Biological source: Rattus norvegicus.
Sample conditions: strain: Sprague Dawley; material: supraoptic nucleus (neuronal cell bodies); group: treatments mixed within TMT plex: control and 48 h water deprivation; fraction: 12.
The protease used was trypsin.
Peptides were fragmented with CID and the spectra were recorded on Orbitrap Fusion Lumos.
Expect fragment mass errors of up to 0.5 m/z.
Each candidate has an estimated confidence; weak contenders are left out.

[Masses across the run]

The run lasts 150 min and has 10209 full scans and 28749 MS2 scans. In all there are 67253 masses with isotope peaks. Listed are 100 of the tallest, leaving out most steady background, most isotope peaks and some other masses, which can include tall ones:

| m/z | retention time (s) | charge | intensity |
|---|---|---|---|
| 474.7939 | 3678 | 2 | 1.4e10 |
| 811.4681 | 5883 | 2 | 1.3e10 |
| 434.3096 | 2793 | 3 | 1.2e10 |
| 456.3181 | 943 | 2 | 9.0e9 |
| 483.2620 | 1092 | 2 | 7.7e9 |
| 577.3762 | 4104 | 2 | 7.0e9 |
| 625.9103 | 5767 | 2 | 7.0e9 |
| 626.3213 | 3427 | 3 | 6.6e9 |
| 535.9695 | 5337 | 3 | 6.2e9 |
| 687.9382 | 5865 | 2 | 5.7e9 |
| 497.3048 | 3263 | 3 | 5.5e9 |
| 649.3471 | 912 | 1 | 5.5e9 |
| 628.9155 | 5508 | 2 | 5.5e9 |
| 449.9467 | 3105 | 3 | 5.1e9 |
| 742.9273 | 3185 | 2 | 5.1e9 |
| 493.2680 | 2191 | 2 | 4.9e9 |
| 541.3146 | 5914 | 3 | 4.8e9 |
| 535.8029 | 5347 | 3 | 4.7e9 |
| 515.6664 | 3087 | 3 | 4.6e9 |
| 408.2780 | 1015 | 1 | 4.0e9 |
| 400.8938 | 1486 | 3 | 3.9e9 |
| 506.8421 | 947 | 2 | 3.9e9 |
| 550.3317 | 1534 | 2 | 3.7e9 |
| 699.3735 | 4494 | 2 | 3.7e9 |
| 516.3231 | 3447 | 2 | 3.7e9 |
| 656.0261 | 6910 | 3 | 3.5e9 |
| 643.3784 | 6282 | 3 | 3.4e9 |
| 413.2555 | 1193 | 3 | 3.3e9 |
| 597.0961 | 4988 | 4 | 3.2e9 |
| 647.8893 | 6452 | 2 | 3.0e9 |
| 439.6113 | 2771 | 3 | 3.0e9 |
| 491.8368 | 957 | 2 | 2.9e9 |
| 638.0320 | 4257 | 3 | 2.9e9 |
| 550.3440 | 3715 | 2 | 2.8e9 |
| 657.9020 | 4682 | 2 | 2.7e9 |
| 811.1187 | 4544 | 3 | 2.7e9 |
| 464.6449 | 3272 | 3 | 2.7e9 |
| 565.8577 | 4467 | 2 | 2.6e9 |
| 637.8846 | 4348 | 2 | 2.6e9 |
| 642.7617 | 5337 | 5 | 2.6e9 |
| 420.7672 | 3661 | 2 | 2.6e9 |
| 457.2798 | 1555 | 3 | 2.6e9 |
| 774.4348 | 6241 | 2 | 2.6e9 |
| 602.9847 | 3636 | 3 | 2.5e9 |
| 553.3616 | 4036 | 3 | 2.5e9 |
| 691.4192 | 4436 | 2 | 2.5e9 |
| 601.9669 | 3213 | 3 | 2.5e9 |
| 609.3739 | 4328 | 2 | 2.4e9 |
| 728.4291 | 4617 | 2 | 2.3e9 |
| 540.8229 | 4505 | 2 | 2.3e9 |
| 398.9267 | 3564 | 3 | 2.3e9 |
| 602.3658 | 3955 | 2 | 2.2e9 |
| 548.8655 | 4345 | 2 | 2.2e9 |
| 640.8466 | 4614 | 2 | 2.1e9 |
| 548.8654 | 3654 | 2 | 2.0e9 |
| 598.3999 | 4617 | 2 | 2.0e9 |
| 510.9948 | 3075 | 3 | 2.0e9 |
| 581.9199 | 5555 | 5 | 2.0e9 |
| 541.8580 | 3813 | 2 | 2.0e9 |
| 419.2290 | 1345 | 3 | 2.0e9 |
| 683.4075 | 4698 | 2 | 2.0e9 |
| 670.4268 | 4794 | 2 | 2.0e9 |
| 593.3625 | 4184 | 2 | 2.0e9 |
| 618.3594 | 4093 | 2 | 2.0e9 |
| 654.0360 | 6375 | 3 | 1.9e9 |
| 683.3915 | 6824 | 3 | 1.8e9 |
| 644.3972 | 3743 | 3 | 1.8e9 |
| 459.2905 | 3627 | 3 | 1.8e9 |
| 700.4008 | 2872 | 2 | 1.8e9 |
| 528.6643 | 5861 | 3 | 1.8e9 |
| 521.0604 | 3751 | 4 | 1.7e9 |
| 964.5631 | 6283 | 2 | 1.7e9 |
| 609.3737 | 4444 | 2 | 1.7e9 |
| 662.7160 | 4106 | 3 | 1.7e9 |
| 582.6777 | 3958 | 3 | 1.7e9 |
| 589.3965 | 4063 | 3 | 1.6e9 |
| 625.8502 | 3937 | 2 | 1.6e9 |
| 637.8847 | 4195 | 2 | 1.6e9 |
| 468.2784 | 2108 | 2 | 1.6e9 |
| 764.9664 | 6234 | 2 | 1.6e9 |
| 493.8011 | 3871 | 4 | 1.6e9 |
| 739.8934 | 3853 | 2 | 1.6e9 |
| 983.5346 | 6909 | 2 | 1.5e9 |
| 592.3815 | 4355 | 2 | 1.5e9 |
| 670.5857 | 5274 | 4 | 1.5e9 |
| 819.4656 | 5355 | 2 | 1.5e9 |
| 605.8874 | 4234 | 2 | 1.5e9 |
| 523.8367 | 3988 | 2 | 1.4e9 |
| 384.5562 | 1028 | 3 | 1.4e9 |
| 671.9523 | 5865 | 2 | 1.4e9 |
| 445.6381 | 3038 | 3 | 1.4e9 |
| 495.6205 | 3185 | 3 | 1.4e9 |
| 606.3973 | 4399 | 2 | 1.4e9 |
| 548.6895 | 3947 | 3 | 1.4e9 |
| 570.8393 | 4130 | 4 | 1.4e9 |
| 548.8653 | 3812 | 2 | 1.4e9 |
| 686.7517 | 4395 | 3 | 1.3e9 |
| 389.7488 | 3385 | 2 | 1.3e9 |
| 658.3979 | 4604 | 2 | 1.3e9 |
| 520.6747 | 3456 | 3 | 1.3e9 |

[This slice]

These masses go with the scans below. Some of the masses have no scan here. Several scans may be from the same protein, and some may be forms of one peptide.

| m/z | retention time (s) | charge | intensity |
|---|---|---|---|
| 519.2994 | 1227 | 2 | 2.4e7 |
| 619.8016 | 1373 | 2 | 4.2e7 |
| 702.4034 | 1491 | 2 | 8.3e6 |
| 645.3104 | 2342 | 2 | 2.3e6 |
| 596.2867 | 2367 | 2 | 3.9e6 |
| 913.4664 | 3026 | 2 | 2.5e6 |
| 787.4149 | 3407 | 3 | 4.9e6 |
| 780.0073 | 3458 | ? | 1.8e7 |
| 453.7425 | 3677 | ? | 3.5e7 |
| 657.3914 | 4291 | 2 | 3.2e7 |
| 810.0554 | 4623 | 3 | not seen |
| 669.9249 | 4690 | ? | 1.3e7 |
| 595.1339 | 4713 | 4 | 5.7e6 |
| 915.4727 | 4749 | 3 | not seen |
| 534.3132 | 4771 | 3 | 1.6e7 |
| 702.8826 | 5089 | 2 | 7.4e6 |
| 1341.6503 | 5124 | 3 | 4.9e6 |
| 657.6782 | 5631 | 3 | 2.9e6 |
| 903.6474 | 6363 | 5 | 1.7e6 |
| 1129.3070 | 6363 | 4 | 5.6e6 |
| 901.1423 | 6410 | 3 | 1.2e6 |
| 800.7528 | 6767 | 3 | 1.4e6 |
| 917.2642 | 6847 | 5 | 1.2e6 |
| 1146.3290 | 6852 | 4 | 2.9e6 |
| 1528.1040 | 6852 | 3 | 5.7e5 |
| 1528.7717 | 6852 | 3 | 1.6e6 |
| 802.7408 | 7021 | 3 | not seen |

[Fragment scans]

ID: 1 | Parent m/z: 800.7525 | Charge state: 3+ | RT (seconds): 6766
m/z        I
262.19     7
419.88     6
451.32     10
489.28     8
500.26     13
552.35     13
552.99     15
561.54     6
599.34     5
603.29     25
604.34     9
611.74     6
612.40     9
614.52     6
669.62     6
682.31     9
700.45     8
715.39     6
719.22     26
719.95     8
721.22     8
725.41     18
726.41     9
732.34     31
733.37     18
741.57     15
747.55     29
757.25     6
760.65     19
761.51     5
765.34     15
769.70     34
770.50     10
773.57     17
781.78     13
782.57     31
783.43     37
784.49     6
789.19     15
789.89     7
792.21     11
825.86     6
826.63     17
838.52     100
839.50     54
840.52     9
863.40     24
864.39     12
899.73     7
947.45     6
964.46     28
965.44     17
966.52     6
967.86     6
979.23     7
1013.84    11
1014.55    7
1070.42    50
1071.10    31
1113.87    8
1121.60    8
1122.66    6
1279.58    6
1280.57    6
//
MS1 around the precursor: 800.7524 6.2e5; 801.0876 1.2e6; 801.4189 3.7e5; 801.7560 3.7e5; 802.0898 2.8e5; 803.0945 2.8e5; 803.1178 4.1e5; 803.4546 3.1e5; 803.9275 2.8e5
Rank 1: (tmtpro)-GYSLLPSVTDVTMENNLSR
Probability: 0.99
Protein: Huntingtin (Htt, P51111)
Matched peaks: 262.19 y2; 489.28 y4; 603.29 y5; 732.34 y6; 863.40 y7; 964.46 y8; 1279.58 y11; 781.78 y14 2+; 725.41 b4; 1121.60 b8; 669.62 b10 2+; 719.22 b11 2+; 769.70 b12 2+; 899.73 b14 2+; 1013.84 b16 2+; 1070.42 b17 2+; 1113.87 b18 2+; 715.39 y6-NH3; 760.65 b12-H2O 2+; 825.86 b13-H2O 2+; 838.52 b5 or y15 2+; 604.34 y5 isotope; 726.41 b4 isotope; 864.39 y7 isotope; 965.44 y8 isotope; 1122.66 b8 isotope; 1280.57 y11 isotope

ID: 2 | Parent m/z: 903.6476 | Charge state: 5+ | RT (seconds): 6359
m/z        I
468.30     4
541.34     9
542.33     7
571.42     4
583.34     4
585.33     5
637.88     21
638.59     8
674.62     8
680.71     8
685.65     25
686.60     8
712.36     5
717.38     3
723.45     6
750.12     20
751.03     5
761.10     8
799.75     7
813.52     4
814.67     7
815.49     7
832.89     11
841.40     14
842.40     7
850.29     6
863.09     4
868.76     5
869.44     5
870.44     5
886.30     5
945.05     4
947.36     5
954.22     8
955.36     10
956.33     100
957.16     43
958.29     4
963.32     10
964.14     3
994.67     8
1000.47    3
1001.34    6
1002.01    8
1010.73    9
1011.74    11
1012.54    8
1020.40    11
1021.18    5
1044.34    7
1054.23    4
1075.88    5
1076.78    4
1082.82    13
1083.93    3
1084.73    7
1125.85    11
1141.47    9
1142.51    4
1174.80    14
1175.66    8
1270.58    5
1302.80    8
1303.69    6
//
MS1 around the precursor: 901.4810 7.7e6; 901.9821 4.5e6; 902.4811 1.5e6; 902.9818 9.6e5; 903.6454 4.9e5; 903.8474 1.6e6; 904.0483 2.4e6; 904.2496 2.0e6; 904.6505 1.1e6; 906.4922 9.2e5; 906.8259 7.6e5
Rank 1: (tmtpro)-YDEEGGGEEDQDYDLSQLQQPDTVEPDAIK(tmtpro)PVGIR
Probability: 0.99
Protein: Cadherin-2 (Cdh2, Q9Z1Y3)
Matched peaks: 541.34 y5; 685.65 y10 2+; 750.12 y11 2+; 956.33 y15 2+; 1020.40 y16 2+; 468.30 b1; 583.34 b2; 712.36 b3; 841.40 b4; 955.36 b6; 1141.47 b8; 1270.58 b9; 1174.80 b18 2+; 1302.80 b20 2+; 842.40 b4 isotope; 1142.51 b8 isotope

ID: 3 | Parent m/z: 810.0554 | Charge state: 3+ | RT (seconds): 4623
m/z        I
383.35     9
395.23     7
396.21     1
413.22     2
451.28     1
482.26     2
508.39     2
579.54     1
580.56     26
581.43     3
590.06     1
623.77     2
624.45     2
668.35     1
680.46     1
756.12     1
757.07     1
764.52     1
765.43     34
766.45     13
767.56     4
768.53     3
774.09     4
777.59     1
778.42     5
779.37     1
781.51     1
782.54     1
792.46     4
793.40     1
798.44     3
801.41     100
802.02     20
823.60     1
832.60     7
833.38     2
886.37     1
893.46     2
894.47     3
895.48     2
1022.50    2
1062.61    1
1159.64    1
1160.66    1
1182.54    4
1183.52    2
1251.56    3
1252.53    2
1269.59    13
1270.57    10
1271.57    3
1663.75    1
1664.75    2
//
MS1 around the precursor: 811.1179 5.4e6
Rank 1: (tmtpro)-C(cam)VDVDEC(cam)SPPAEPC(cam)GK(tmtpro)
Probability: 0.99
Protein: Fibulin-1 (Fbln1, D3ZQ25)
Matched peaks: 508.39 y2; 765.43 y4; 383.35 y4 2+; 894.47 y5; 1159.64 y8; 580.56 y8 2+; 778.42 b4; 893.46 b5; 1022.50 b6; 1182.54 b7; 1269.59 b8; 1663.75 b12; 832.60 b12 2+; 1251.56 b8-H2O; 766.45 y4 isotope; 779.37 b4 isotope; 895.48 y5 isotope; 1160.66 y8 isotope; 1183.52 b7 isotope; 1252.53 b8-H2O isotope; 1270.57 b8 isotope

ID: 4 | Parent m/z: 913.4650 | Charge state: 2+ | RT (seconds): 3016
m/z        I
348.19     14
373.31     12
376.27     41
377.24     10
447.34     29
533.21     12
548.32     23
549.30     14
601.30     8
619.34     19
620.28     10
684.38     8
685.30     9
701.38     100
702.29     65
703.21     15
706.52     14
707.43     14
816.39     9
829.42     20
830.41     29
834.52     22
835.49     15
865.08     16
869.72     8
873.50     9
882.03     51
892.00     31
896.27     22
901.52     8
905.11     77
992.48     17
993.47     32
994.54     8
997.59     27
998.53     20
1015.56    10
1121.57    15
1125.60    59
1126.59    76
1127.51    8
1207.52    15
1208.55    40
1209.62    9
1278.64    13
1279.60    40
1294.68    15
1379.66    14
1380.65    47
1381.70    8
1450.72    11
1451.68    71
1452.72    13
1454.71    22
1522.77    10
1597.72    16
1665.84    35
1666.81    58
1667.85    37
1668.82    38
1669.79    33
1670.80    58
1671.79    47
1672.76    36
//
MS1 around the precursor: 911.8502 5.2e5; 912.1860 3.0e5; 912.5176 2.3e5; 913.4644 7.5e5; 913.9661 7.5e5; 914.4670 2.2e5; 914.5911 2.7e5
Rank 1: (tmtpro)-AATASQYQPAC(cam)PTR
Probability: 0.99
Protein: Protein N-terminal glutamine amidohydrolase (Ntaq1, Q5BJV9)
Matched peaks: 373.31 y3; 533.21 y4; 701.38 y6; 829.42 y7; 992.48 y8; 1207.52 y10; 1278.64 y11; 1379.66 y12; 1450.72 y13; 376.27 b1; 447.34 b2; 548.32 b3; 619.34 b4; 706.52 b5; 834.52 b6; 997.59 b7; 1125.60 b8; 684.38 y6-NH3; 601.30 b4-H2O; 816.39 b6-H2O; 348.19 a1; 1522.77 a12; 377.24 b1 isotope; 620.28 b4 isotope; 835.49 b6 isotope; 998.53 b7 isotope

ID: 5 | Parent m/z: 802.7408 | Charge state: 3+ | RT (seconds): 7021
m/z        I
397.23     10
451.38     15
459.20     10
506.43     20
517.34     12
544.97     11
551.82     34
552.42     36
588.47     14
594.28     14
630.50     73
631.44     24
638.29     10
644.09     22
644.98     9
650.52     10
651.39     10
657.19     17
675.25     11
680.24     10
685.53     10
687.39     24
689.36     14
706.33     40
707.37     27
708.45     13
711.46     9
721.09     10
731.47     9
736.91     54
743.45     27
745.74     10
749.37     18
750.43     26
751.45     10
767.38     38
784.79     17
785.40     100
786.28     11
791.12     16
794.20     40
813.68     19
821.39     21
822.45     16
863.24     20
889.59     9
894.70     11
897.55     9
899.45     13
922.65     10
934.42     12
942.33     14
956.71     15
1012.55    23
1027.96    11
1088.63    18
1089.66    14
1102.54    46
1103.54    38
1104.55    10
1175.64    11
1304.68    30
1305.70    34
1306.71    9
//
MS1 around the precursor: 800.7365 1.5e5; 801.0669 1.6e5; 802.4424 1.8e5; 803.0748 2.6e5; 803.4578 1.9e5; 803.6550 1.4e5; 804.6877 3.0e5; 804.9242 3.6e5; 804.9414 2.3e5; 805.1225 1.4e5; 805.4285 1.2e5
Rank 1: (tmtpro)-LVLPMDDSEPALN(deam)SLDDTR
Probability: 0.98
Protein: Sodium/hydrogen exchanger 6 (Slc9a6, D3ZJ86)
Matched peaks: 706.33 y6; 821.39 y7; 934.42 y8; 1102.54 y10; 551.82 y10 2+; 517.34 b2; 630.50 b3; 1088.63 b7; 1175.64 b8; 1304.68 b9; 736.91 b11 2+; 894.70 b14 2+; 689.36 y6-NH3; 631.44 b3 isotope; 1089.66 b7 isotope; 1103.54 y10 isotope

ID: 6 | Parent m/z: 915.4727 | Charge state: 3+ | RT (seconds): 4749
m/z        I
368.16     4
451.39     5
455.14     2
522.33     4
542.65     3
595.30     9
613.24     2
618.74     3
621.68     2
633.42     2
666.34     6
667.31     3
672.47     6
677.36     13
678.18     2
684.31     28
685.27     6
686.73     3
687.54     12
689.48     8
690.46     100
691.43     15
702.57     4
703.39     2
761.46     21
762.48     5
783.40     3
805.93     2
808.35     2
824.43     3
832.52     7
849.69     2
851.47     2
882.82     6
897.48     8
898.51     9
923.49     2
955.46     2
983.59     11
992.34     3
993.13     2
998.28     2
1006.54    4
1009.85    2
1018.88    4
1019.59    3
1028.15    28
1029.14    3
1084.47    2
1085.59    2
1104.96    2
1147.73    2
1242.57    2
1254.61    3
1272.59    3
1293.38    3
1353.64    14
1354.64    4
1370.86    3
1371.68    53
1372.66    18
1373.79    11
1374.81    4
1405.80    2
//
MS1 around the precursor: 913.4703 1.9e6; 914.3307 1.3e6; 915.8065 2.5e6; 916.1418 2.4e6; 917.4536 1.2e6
Rank 1: (tmtpro)-AT(ph)PATEESTVPAAQSSAAPAAK(tmtpro)
Probability: 0.80
Other candidates: (tmtpro)-ATPAT(ph)EESTVPAAQSSAAPAAK(tmtpro) - 0.10
The peaks do not settle the modification site.
Protein: CaM kinase-like vesicle-associated protein (Camkv, Q63092)
Matched peaks, assuming the first: 451.39 y1; 522.33 y2; 690.46 y4; 761.46 y5; 832.52 y6; 1006.54 y8; 687.54 y12 2+; 955.46 b6; 1084.47 b7; 1272.59 b9; 1371.68 b10; 1028.15 b18 2+; 672.47 y4-H2O; 808.35 b5-H2O; 1254.61 b9-H2O; 1353.64 b10-H2O; 1370.86 b11-H3PO4; 983.59 b17-H2O 2+; 691.43 y4 isotope; 762.48 y5 isotope; 1354.64 b10-H2O isotope; 1372.66 b10 isotope

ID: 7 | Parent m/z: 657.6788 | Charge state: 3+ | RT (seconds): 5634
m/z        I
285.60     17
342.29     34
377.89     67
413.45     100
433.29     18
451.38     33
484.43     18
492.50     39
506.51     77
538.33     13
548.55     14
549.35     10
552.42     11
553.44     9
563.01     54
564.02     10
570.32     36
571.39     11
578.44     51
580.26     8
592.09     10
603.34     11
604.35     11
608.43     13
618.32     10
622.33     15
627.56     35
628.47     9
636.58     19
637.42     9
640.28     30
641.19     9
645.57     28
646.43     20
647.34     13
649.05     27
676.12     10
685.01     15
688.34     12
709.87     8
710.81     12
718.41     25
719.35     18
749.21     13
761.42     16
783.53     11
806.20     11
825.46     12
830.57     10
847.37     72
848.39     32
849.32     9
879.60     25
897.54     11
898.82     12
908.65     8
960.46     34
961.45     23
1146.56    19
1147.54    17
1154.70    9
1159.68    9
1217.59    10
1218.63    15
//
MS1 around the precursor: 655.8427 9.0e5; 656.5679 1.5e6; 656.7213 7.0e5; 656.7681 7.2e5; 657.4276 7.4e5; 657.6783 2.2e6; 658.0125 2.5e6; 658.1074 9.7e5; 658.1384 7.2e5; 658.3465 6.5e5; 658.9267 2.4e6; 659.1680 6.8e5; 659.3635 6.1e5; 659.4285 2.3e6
Rank 1: (tmtpro)-QHLAAWIEDQNWR
Probability: 0.99
Protein: Signal transducer and activator of transcription (Stat2, Q5XI26)
Matched peaks: 603.34 y4; 718.41 y5; 847.37 y6; 960.46 y7; 1146.56 y8; 1217.59 y9; 433.29 b1; 570.32 b2; 342.29 b3 2+; 377.89 b4 2+; 825.46 b5; 413.45 b5 2+; 506.51 b6 2+; 563.01 b7 2+; 627.56 b8 2+; 685.01 b9 2+; 749.21 b10 2+; 806.20 b11 2+; 618.32 b8-H2O 2+; 571.39 b2 isotope; 848.39 y6 isotope; 961.45 y7 isotope; 1147.54 y8 isotope

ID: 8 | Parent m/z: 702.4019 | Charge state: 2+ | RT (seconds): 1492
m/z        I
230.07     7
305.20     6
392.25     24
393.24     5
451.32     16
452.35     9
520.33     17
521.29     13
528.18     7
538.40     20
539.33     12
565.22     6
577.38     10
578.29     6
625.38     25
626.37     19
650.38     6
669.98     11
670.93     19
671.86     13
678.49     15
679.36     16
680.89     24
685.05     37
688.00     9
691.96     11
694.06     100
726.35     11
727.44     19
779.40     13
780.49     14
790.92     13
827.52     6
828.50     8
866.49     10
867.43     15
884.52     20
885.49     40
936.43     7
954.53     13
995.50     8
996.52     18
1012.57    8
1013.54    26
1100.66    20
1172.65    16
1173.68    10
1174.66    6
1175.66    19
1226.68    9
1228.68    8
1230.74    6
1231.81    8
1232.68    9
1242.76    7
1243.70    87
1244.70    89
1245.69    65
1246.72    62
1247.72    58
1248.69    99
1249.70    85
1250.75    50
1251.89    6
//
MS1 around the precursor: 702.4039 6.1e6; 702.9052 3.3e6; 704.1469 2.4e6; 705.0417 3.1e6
Rank 1: (tmtpro)-SQGTTSSK(tmtpro)
Probability: 0.99
Protein: HECT and RLD domain containing E3 ubiquitin protein ligase family member 1 (Herc1, A0A0G2JTT6)
Matched peaks: 451.32 y1; 538.40 y2; 625.38 y3; 726.35 y4; 827.52 y5; 884.52 y6; 1012.57 y7; 392.25 b1; 520.33 b2; 577.38 b3; 678.49 b4; 779.40 b5; 866.49 b6; 995.50 y7-NH3; 936.43 b7-NH3; 650.38 a4; 393.24 b1 isotope

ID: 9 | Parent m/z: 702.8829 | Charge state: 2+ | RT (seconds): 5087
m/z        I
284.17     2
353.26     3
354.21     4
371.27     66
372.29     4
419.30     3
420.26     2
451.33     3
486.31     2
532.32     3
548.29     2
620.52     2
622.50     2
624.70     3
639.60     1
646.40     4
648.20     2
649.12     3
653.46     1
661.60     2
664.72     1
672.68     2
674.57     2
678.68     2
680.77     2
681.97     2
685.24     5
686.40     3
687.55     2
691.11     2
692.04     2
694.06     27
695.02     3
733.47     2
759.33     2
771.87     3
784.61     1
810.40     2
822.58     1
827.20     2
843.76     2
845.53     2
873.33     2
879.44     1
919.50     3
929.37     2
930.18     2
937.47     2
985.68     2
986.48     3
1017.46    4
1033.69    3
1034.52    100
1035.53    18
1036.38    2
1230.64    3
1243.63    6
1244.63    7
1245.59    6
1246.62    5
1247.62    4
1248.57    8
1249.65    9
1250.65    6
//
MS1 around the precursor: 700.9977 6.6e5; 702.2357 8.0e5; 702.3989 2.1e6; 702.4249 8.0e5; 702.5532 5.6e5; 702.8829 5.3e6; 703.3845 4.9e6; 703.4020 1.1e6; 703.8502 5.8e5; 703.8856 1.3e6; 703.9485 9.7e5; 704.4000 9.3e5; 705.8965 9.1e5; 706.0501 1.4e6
Rank 1: (tmtpro)-NLNSWDPVR
Probability: 0.99
Protein: NLR family member X1 (Nlrx1, Q5FVQ8)
Matched peaks: 371.27 y3; 759.33 y6; 873.33 y7; 986.48 y8; 419.30 b1; 532.32 b2; 646.40 b3; 733.47 b4; 919.50 b5; 1034.52 b6; 1230.64 b8; 353.26 y3-H2O; 354.21 y3-NH3; 1017.46 b6-NH3; 694.06 precursor-H2O 2+; 372.29 y3 isotope; 1035.53 b6 isotope

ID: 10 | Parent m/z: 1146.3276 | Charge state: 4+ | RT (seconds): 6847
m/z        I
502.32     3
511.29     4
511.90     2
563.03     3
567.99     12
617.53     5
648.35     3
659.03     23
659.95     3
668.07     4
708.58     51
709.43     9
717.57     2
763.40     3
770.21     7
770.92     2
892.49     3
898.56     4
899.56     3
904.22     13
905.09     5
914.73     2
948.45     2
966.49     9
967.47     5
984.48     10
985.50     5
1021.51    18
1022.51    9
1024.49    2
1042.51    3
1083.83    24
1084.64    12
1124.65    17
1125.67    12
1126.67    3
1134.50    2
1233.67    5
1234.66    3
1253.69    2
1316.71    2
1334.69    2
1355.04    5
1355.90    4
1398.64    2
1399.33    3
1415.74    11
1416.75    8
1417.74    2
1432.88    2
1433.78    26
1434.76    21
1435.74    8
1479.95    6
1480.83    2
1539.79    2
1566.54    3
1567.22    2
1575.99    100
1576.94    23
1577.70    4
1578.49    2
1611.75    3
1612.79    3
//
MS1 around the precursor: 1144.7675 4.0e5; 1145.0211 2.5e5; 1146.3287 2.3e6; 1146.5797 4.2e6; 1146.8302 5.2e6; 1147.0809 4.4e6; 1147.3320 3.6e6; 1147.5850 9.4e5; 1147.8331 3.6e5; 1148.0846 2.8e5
Rank 1: (tmtpro)-SQQDEEIVTVPQESPTASSVPLQSSDPTSEPEPEAVLTLR
Probability: 0.90
Protein: NAC alpha domain containing (Nacad, A0ABK0L8A8)
Matched peaks: 898.56 y8; 1124.65 y10; 563.03 y10 2+; 1253.69 y11; 1083.83 y20 2+; 648.35 b3; 763.40 b4; 892.49 b5; 1021.51 b6; 1134.50 b7; 567.99 b7 2+; 1233.67 b8; 1334.69 b9; 1433.78 b10; 1316.71 b9-H2O; 1415.74 b10-H2O; 708.58 b10-H2O 2+; 899.56 y8 isotope; 1022.51 b6 isotope; 1125.67 y10 isotope; 1234.66 b8 isotope; 1434.76 b10 isotope

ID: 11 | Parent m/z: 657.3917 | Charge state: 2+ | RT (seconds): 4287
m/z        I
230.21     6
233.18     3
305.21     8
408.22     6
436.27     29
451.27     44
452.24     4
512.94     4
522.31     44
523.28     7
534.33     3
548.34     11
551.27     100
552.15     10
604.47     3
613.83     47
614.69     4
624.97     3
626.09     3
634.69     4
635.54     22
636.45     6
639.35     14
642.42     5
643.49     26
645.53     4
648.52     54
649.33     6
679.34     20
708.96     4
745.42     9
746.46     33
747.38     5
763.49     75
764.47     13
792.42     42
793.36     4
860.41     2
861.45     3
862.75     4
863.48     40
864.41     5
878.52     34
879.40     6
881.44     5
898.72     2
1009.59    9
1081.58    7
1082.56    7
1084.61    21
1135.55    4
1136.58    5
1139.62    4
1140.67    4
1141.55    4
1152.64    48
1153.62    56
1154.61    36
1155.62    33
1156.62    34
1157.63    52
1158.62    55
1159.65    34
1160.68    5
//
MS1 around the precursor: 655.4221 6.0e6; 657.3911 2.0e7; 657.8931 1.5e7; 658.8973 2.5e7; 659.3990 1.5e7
Rank 1: (tmtpro)-MDGALAK(tmtpro)
Probability: 0.95
Protein: RCG60691 (rCG_60691, A6JJM0)
Matched peaks: 451.27 y1; 522.31 y2; 635.54 y3; 763.49 y5; 878.52 y6; 436.27 b1; 551.27 b2; 679.34 b4; 792.42 b5; 863.48 b6; 860.41 y6-H2O; 861.45 y6-NH3; 408.22 a1; 648.52 precursor-H2O 2+; 452.24 y1 isotope; 552.15 b2 isotope; 636.45 y3 isotope; 764.47 y5 isotope; 793.36 b5 isotope; 864.41 b6 isotope; 879.40 y6 isotope

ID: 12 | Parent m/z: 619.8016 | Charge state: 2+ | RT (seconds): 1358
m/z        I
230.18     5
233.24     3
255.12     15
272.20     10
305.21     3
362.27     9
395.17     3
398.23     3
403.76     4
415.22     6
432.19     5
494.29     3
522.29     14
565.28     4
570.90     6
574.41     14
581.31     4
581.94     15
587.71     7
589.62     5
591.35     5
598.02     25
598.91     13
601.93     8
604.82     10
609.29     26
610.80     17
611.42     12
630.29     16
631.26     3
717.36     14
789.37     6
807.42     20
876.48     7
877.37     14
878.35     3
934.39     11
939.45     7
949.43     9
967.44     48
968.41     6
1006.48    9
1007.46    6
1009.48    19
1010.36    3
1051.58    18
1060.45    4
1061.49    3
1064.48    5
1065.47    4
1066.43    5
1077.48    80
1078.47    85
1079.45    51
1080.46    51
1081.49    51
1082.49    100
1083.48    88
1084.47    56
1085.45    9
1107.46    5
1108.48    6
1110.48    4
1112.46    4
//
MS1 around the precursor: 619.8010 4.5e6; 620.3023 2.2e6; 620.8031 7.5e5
Rank 1: (tmtpro)-GC(cam)SPTC(cam)PR
Probability: 0.99
Protein: Similar to lymphocyte antigen 6 complex, locus E, isoform CRA_a (Ly6e, A6HRZ9)
Matched peaks: 272.20 y2; 432.19 y3; 630.29 y5; 717.36 y6; 877.37 y7; 362.27 b1; 522.29 b2; 609.29 b3; 807.42 b5; 967.44 b6; 1064.48 b7; 255.12 y2-NH3; 415.22 y3-NH3; 591.35 b3-H2O; 789.37 b5-H2O; 949.43 b6-H2O; 494.29 a2; 581.31 a3; 939.45 a6; 610.80 precursor-H2O 2+; 631.26 y5 isotope; 878.35 y7 isotope; 968.41 b6 isotope; 1065.47 b7 isotope

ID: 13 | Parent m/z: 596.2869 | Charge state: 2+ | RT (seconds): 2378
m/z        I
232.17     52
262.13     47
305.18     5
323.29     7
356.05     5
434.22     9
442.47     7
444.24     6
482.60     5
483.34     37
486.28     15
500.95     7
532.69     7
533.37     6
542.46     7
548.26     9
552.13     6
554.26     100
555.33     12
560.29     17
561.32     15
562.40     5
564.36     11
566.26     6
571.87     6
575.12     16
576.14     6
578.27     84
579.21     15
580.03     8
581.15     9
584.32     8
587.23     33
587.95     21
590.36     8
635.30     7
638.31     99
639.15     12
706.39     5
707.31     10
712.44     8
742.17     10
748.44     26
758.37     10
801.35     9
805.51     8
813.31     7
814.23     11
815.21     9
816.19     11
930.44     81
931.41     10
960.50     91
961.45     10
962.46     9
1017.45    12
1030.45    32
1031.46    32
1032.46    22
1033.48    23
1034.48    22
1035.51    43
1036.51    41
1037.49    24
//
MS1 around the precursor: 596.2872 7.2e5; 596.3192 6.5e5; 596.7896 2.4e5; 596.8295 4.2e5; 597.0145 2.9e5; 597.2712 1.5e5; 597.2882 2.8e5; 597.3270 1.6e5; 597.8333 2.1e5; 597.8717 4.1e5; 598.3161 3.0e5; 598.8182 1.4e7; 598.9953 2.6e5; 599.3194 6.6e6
Rank 1: (tmtpro)-SMDYESR
Probability: 0.85
Protein: Paternally-expressed gene 3 protein (Peg3, A0A8I5Y6D0)
Matched peaks: 262.13 y2; 554.26 y4; 638.31 b3; 801.35 b4; 930.44 b5; 1017.45 b6; 587.23 precursor-H2O 2+; 555.33 y4 isotope; 639.15 b3 isotope; 931.41 b5 isotope

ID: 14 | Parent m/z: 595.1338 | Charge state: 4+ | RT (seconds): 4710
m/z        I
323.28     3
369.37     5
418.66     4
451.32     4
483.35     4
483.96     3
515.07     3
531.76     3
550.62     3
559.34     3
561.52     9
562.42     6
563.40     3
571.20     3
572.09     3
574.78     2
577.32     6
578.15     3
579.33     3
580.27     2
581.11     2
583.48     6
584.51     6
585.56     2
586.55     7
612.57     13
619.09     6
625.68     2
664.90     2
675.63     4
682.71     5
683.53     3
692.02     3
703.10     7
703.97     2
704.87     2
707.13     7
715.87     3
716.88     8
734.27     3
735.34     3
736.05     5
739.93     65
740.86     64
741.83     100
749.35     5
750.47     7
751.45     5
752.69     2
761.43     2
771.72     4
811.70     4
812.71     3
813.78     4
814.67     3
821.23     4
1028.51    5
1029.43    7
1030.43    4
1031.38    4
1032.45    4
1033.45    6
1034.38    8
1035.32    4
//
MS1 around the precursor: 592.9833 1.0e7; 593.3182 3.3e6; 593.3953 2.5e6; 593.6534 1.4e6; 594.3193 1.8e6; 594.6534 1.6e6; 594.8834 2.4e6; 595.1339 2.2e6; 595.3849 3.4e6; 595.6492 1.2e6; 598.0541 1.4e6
Rank 1: (tmtpro)-K(tmtpro)VESALIK(tmtpro)PINPR
Probability: 0.90
Protein: Vitamin K-dependent protein S (Pros1, P53813)
Matched peaks: none made

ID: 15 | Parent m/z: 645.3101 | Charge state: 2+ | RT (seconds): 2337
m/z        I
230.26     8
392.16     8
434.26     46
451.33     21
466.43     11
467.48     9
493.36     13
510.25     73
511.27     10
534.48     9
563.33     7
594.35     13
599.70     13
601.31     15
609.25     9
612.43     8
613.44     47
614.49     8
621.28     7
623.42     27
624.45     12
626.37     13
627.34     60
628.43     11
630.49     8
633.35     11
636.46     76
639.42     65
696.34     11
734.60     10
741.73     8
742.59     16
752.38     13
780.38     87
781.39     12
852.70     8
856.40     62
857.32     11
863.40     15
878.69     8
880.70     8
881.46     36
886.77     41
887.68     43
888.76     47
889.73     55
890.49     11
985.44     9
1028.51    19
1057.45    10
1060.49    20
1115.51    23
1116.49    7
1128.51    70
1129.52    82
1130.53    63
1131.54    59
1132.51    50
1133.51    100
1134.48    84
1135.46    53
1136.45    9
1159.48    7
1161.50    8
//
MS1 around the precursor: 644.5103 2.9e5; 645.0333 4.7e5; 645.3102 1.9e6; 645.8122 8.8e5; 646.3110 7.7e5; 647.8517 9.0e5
Rank 1: (tmtpro)-EC(cam)GETFSR
Probability: 0.99
Protein: Paternally-expressed gene 3 protein (Peg3, A0A8I5Y6D0)
Matched peaks: 510.25 y4; 639.42 y5; 696.34 y6; 856.40 y7; 434.26 b1; 594.35 b2; 780.38 b4; 881.46 b5; 1028.51 b6; 1115.51 b7; 392.16 y3-NH3; 621.28 y5-H2O; 633.35 b3-H2O; 863.40 b5-H2O; 623.42 a3; 752.38 a4; 636.46 precursor-H2O 2+; 511.27 y4 isotope; 781.39 b4 isotope; 857.32 y7 isotope; 1116.49 b7 isotope

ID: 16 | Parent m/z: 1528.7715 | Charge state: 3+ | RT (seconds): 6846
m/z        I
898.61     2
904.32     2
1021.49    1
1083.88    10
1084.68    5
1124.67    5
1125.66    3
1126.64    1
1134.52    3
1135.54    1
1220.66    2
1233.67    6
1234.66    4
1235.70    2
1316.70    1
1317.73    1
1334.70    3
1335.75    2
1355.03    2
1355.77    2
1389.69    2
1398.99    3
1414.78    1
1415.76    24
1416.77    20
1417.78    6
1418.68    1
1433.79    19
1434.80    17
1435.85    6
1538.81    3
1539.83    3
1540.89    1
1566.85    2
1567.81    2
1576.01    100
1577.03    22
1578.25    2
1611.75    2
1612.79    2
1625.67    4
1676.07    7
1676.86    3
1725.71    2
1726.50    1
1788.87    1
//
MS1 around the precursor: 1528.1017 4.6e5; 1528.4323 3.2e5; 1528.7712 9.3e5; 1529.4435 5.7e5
Rank 1: (tmtpro)-SQQDEEIVTVPQESPTASSVPLQSSDPTSEPEPEAVLTLR picked at isotope +2
Probability: 0.75
Other candidates: (tmtpro)-SQQDEEIVTVPQESPTASSVPLQ(deam)SSDPTSEPEPEAVLTLR picked at isotope +1 - 0.10
A deamidated peptide is hard to tell from a heavier isotope of the unmodified one.
Protein: NAC alpha domain containing (Nacad, A0ABK0L8A8)
Matched peaks, assuming the first: 1124.67 y10; 1538.81 y14; 1083.88 y20 2+; 1134.52 b7; 1233.67 b8; 1334.70 b9; 1433.79 b10; 1415.76 b10-H2O; 1125.66 y10 isotope; 1135.54 b7 isotope; 1234.66 b8 isotope; 1335.75 b9 isotope; 1434.80 b10 isotope; 1539.83 y14 isotope

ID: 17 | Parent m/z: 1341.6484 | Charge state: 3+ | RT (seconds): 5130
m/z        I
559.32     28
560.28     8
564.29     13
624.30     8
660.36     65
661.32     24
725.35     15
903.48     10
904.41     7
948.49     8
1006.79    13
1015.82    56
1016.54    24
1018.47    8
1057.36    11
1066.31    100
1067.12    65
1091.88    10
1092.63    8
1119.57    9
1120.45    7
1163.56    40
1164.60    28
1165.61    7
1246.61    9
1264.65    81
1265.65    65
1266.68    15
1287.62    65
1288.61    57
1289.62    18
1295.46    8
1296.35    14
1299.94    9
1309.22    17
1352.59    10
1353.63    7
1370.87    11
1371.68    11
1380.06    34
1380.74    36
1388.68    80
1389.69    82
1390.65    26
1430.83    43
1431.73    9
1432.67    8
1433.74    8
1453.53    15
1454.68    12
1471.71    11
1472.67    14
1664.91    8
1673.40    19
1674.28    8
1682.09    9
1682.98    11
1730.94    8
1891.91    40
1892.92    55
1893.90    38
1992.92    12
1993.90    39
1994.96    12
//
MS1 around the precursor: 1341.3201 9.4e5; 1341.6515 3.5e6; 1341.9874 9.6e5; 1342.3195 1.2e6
Rank 1: (tmtpro)-SATPATDGSATPATDGSVTPATDGSITPATDGSVTPATDR picked at isotope +1
Probability: 0.40
Protein: CaM kinase-like vesicle-associated protein (Camkv, Q63092), if the peptide is right
Matched peaks: 559.32 y5; 660.36 y6; 903.48 y9; 1018.47 y10; 1119.57 y11; 1287.62 y13; 1388.68 y14; 1015.82 y21 2+; 1066.31 y22 2+; 1295.46 y27 2+; 1380.06 y29 2+; 564.29 b3; 948.49 b7; 1092.63 b9; 1163.56 b10; 1264.65 b11; 1891.91 b18; 1992.92 b19; 1682.09 b34 2+; 1370.87 y29-H2O 2+; 1246.61 b11-H2O; 904.41 y9 isotope; 1120.45 y11 isotope; 1164.60 b10 isotope; 1265.65 b11 isotope; 1288.61 y13 isotope; 1389.69 y14 isotope; 1892.92 b18 isotope

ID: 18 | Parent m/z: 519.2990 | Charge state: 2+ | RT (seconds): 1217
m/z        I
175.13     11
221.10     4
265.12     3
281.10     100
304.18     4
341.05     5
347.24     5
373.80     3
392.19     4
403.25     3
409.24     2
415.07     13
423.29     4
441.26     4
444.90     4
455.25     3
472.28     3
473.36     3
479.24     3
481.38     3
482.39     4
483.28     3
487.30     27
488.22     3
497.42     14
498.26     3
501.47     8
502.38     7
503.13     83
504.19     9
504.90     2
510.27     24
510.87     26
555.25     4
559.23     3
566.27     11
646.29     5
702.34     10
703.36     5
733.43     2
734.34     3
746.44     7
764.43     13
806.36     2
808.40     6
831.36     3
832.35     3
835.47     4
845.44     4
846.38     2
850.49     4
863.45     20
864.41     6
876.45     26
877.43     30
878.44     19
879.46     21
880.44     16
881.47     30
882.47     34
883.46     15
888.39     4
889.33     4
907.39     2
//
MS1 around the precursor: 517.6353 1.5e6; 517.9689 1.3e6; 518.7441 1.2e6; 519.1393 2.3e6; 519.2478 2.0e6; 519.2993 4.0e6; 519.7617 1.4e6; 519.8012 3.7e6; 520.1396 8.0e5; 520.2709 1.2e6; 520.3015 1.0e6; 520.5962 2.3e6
Rank 1: (tmtpro)-SSSPTVR
Probability: 0.90
Protein: Huntingtin (Htt, P51111)
Matched peaks: 175.13 y1; 472.28 y4; 559.23 y5; 646.29 y6; 392.19 b1; 479.24 b2; 566.27 b3; 764.43 b5; 863.45 b6; 455.25 y4-NH3; 746.44 b5-H2O; 845.44 b6-H2O; 510.27 precursor-H2O 2+; 846.38 b6-H2O isotope; 864.41 b6 isotope

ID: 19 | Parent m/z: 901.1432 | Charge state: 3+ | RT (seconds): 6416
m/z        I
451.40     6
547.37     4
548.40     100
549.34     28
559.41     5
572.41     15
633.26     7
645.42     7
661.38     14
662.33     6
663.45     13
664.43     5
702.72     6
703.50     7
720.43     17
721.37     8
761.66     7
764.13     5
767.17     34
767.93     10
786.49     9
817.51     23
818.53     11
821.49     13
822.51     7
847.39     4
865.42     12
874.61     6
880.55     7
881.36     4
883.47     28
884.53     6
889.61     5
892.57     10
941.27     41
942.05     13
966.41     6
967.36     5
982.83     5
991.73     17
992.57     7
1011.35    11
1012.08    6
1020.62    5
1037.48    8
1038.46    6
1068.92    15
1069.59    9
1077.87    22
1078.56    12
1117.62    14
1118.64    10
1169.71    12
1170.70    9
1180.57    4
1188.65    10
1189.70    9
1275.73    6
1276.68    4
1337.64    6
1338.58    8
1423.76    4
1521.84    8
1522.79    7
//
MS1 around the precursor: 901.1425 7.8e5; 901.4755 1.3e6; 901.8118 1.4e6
Rank 1: (tmtpro)-DQIGVSGGVASFVC(cam)QATGDPK(tmtpro)
Probability: 0.99
Protein: Receptor-type tyrosine-protein phosphatase S (Ptprs, Q64605)
Matched peaks: 451.40 y1; 548.40 y2; 663.45 y3; 720.43 y4; 821.49 y5; 892.57 y6; 1020.62 y7; 1180.57 y8; 661.38 b3; 817.51 b5; 1117.62 b9; 1188.65 b10; 1275.73 b11; 1521.84 b13; 761.66 b13 2+; 941.27 b16 2+; 991.73 b17 2+; 645.42 y3-H2O; 874.61 y6-H2O; 1077.87 y19 2+ or b19 2+; 549.34 y2 isotope; 662.33 b3 isotope; 664.43 y3 isotope; 721.37 y4 isotope; 818.53 b5 isotope; 822.51 y5 isotope; 1118.64 b9 isotope; 1189.70 b10 isotope; 1276.68 b11 isotope; 1522.79 b13 isotope

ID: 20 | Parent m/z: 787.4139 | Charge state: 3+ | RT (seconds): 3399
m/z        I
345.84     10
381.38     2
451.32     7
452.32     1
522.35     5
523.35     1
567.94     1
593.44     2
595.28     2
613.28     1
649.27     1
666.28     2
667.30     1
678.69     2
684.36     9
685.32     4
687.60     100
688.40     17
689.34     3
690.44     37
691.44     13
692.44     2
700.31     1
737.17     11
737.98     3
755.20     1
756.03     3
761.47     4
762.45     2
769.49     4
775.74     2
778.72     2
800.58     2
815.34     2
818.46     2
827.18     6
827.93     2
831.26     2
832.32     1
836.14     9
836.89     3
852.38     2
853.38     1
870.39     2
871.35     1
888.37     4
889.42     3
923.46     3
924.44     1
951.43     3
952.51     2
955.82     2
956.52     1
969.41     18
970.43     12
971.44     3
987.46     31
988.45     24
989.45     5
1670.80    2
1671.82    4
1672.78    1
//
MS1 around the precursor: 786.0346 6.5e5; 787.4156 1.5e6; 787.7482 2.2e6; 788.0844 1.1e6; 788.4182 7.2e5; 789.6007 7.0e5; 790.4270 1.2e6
Rank 1: ATPATEESTVPAAQSSAAPAAK(tmtpro)
Probability: 0.90
Protein: CaM kinase-like vesicle-associated protein (Camkv, Q63092)
Matched peaks: 451.32 y1; 522.35 y2; 593.44 y3; 690.44 y4; 345.84 y4 2+; 761.47 y5; 381.38 y5 2+; 687.60 y12 2+; 737.17 y13 2+; 700.31 b7; 888.37 b9; 987.46 b10; 1670.80 b18; 836.14 b18 2+; 870.39 b9-H2O; 969.41 b10-H2O; 756.03 b16-H2O 2+; 452.32 y1 isotope; 523.35 y2 isotope; 691.44 y4 isotope; 762.45 y5 isotope; 871.35 b9-H2O isotope; 889.42 b9 isotope; 970.43 b10-H2O isotope; 988.45 b10 isotope

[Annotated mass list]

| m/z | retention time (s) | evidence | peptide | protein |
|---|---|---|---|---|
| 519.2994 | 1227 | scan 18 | (tmtpro)-SSSPTVR | Htt |
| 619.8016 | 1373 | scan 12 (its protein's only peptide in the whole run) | (tmtpro)-GC(cam)SPTC(cam)PR | Ly6e (rests on one peptide) |
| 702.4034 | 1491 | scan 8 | (tmtpro)-SQGTTSSK(tmtpro) | Herc1 |
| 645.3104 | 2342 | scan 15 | (tmtpro)-EC(cam)GETFSR | Peg3 |
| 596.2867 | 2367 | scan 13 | (tmtpro)-SMDYESR | Peg3 |
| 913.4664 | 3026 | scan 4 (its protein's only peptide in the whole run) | (tmtpro)-AATASQYQPAC(cam)PTR | Ntaq1 (rests on one peptide) |
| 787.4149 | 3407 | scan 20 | ATPATEESTVPAAQSSAAPAAK(tmtpro) | Camkv |
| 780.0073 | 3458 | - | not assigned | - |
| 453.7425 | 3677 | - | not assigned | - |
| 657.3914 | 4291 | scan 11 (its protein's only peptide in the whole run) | (tmtpro)-MDGALAK(tmtpro) | RCG60691 (A6JJM0) (rests on one peptide) |
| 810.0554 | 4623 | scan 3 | (tmtpro)-C(cam)VDVDEC(cam)SPPAEPC(cam)GK(tmtpro) | Fbln1 |
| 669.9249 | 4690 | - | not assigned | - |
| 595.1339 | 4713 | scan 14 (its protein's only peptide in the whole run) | (tmtpro)-K(tmtpro)VESALIK(tmtpro)PINPR | Pros1 (rests on one peptide) |
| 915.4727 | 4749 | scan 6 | (tmtpro)-AT(ph)PATEESTVPAAQSSAAPAAK(tmtpro) (site uncertain) | Camkv |
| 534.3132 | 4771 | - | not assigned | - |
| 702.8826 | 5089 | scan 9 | (tmtpro)-NLNSWDPVR | Nlrx1 |
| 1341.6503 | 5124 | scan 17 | (tmtpro)-SATPATDGSATPATDGSVTPATDGSITPATDGSVTPATDR picked at isotope +1 (only a guess) | Camkv, if the peptide is right |
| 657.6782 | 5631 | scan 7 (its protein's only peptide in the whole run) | (tmtpro)-QHLAAWIEDQNWR | Stat2 (rests on one peptide) |
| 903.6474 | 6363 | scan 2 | (tmtpro)-YDEEGGGEEDQDYDLSQLQQPDTVEPDAIK(tmtpro)PVGIR | Cdh2 |
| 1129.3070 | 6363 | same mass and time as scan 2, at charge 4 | (tmtpro)-YDEEGGGEEDQDYDLSQLQQPDTVEPDAIK(tmtpro)PVGIR | Cdh2 |
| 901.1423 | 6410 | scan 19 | (tmtpro)-DQIGVSGGVASFVC(cam)QATGDPK(tmtpro) | Ptprs |
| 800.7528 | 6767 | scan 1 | (tmtpro)-GYSLLPSVTDVTMENNLSR | Htt |
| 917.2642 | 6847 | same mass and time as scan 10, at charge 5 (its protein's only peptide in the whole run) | (tmtpro)-SQQDEEIVTVPQESPTASSVPLQSSDPTSEPEPEAVLTLR | Nacad (rests on one peptide) |
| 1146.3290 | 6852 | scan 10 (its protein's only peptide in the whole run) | (tmtpro)-SQQDEEIVTVPQESPTASSVPLQSSDPTSEPEPEAVLTLR | Nacad (rests on one peptide) |
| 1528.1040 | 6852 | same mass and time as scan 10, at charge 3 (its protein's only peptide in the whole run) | (tmtpro)-SQQDEEIVTVPQESPTASSVPLQSSDPTSEPEPEAVLTLR | Nacad (rests on one peptide) |
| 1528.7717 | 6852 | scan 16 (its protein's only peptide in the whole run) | (tmtpro)-SQQDEEIVTVPQESPTASSVPLQSSDPTSEPEPEAVLTLR picked at isotope +2 (uncertain) | Nacad (rests on one peptide) |
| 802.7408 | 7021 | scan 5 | (tmtpro)-LVLPMDDSEPALN(deam)SLDDTR | Slc9a6 |

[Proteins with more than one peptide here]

- Scans 1 and 18: 2 peptides of Huntingtin (Htt, P51111). These scans cover residues 231-237 and 957-975 of its 3110 residues.
- Scans 13 and 15: 2 peptides of Paternally-expressed gene 3 protein (Peg3, A0A8I5Y6D0). These scans cover residues 171-177 and 463-470 of its 1660 residues.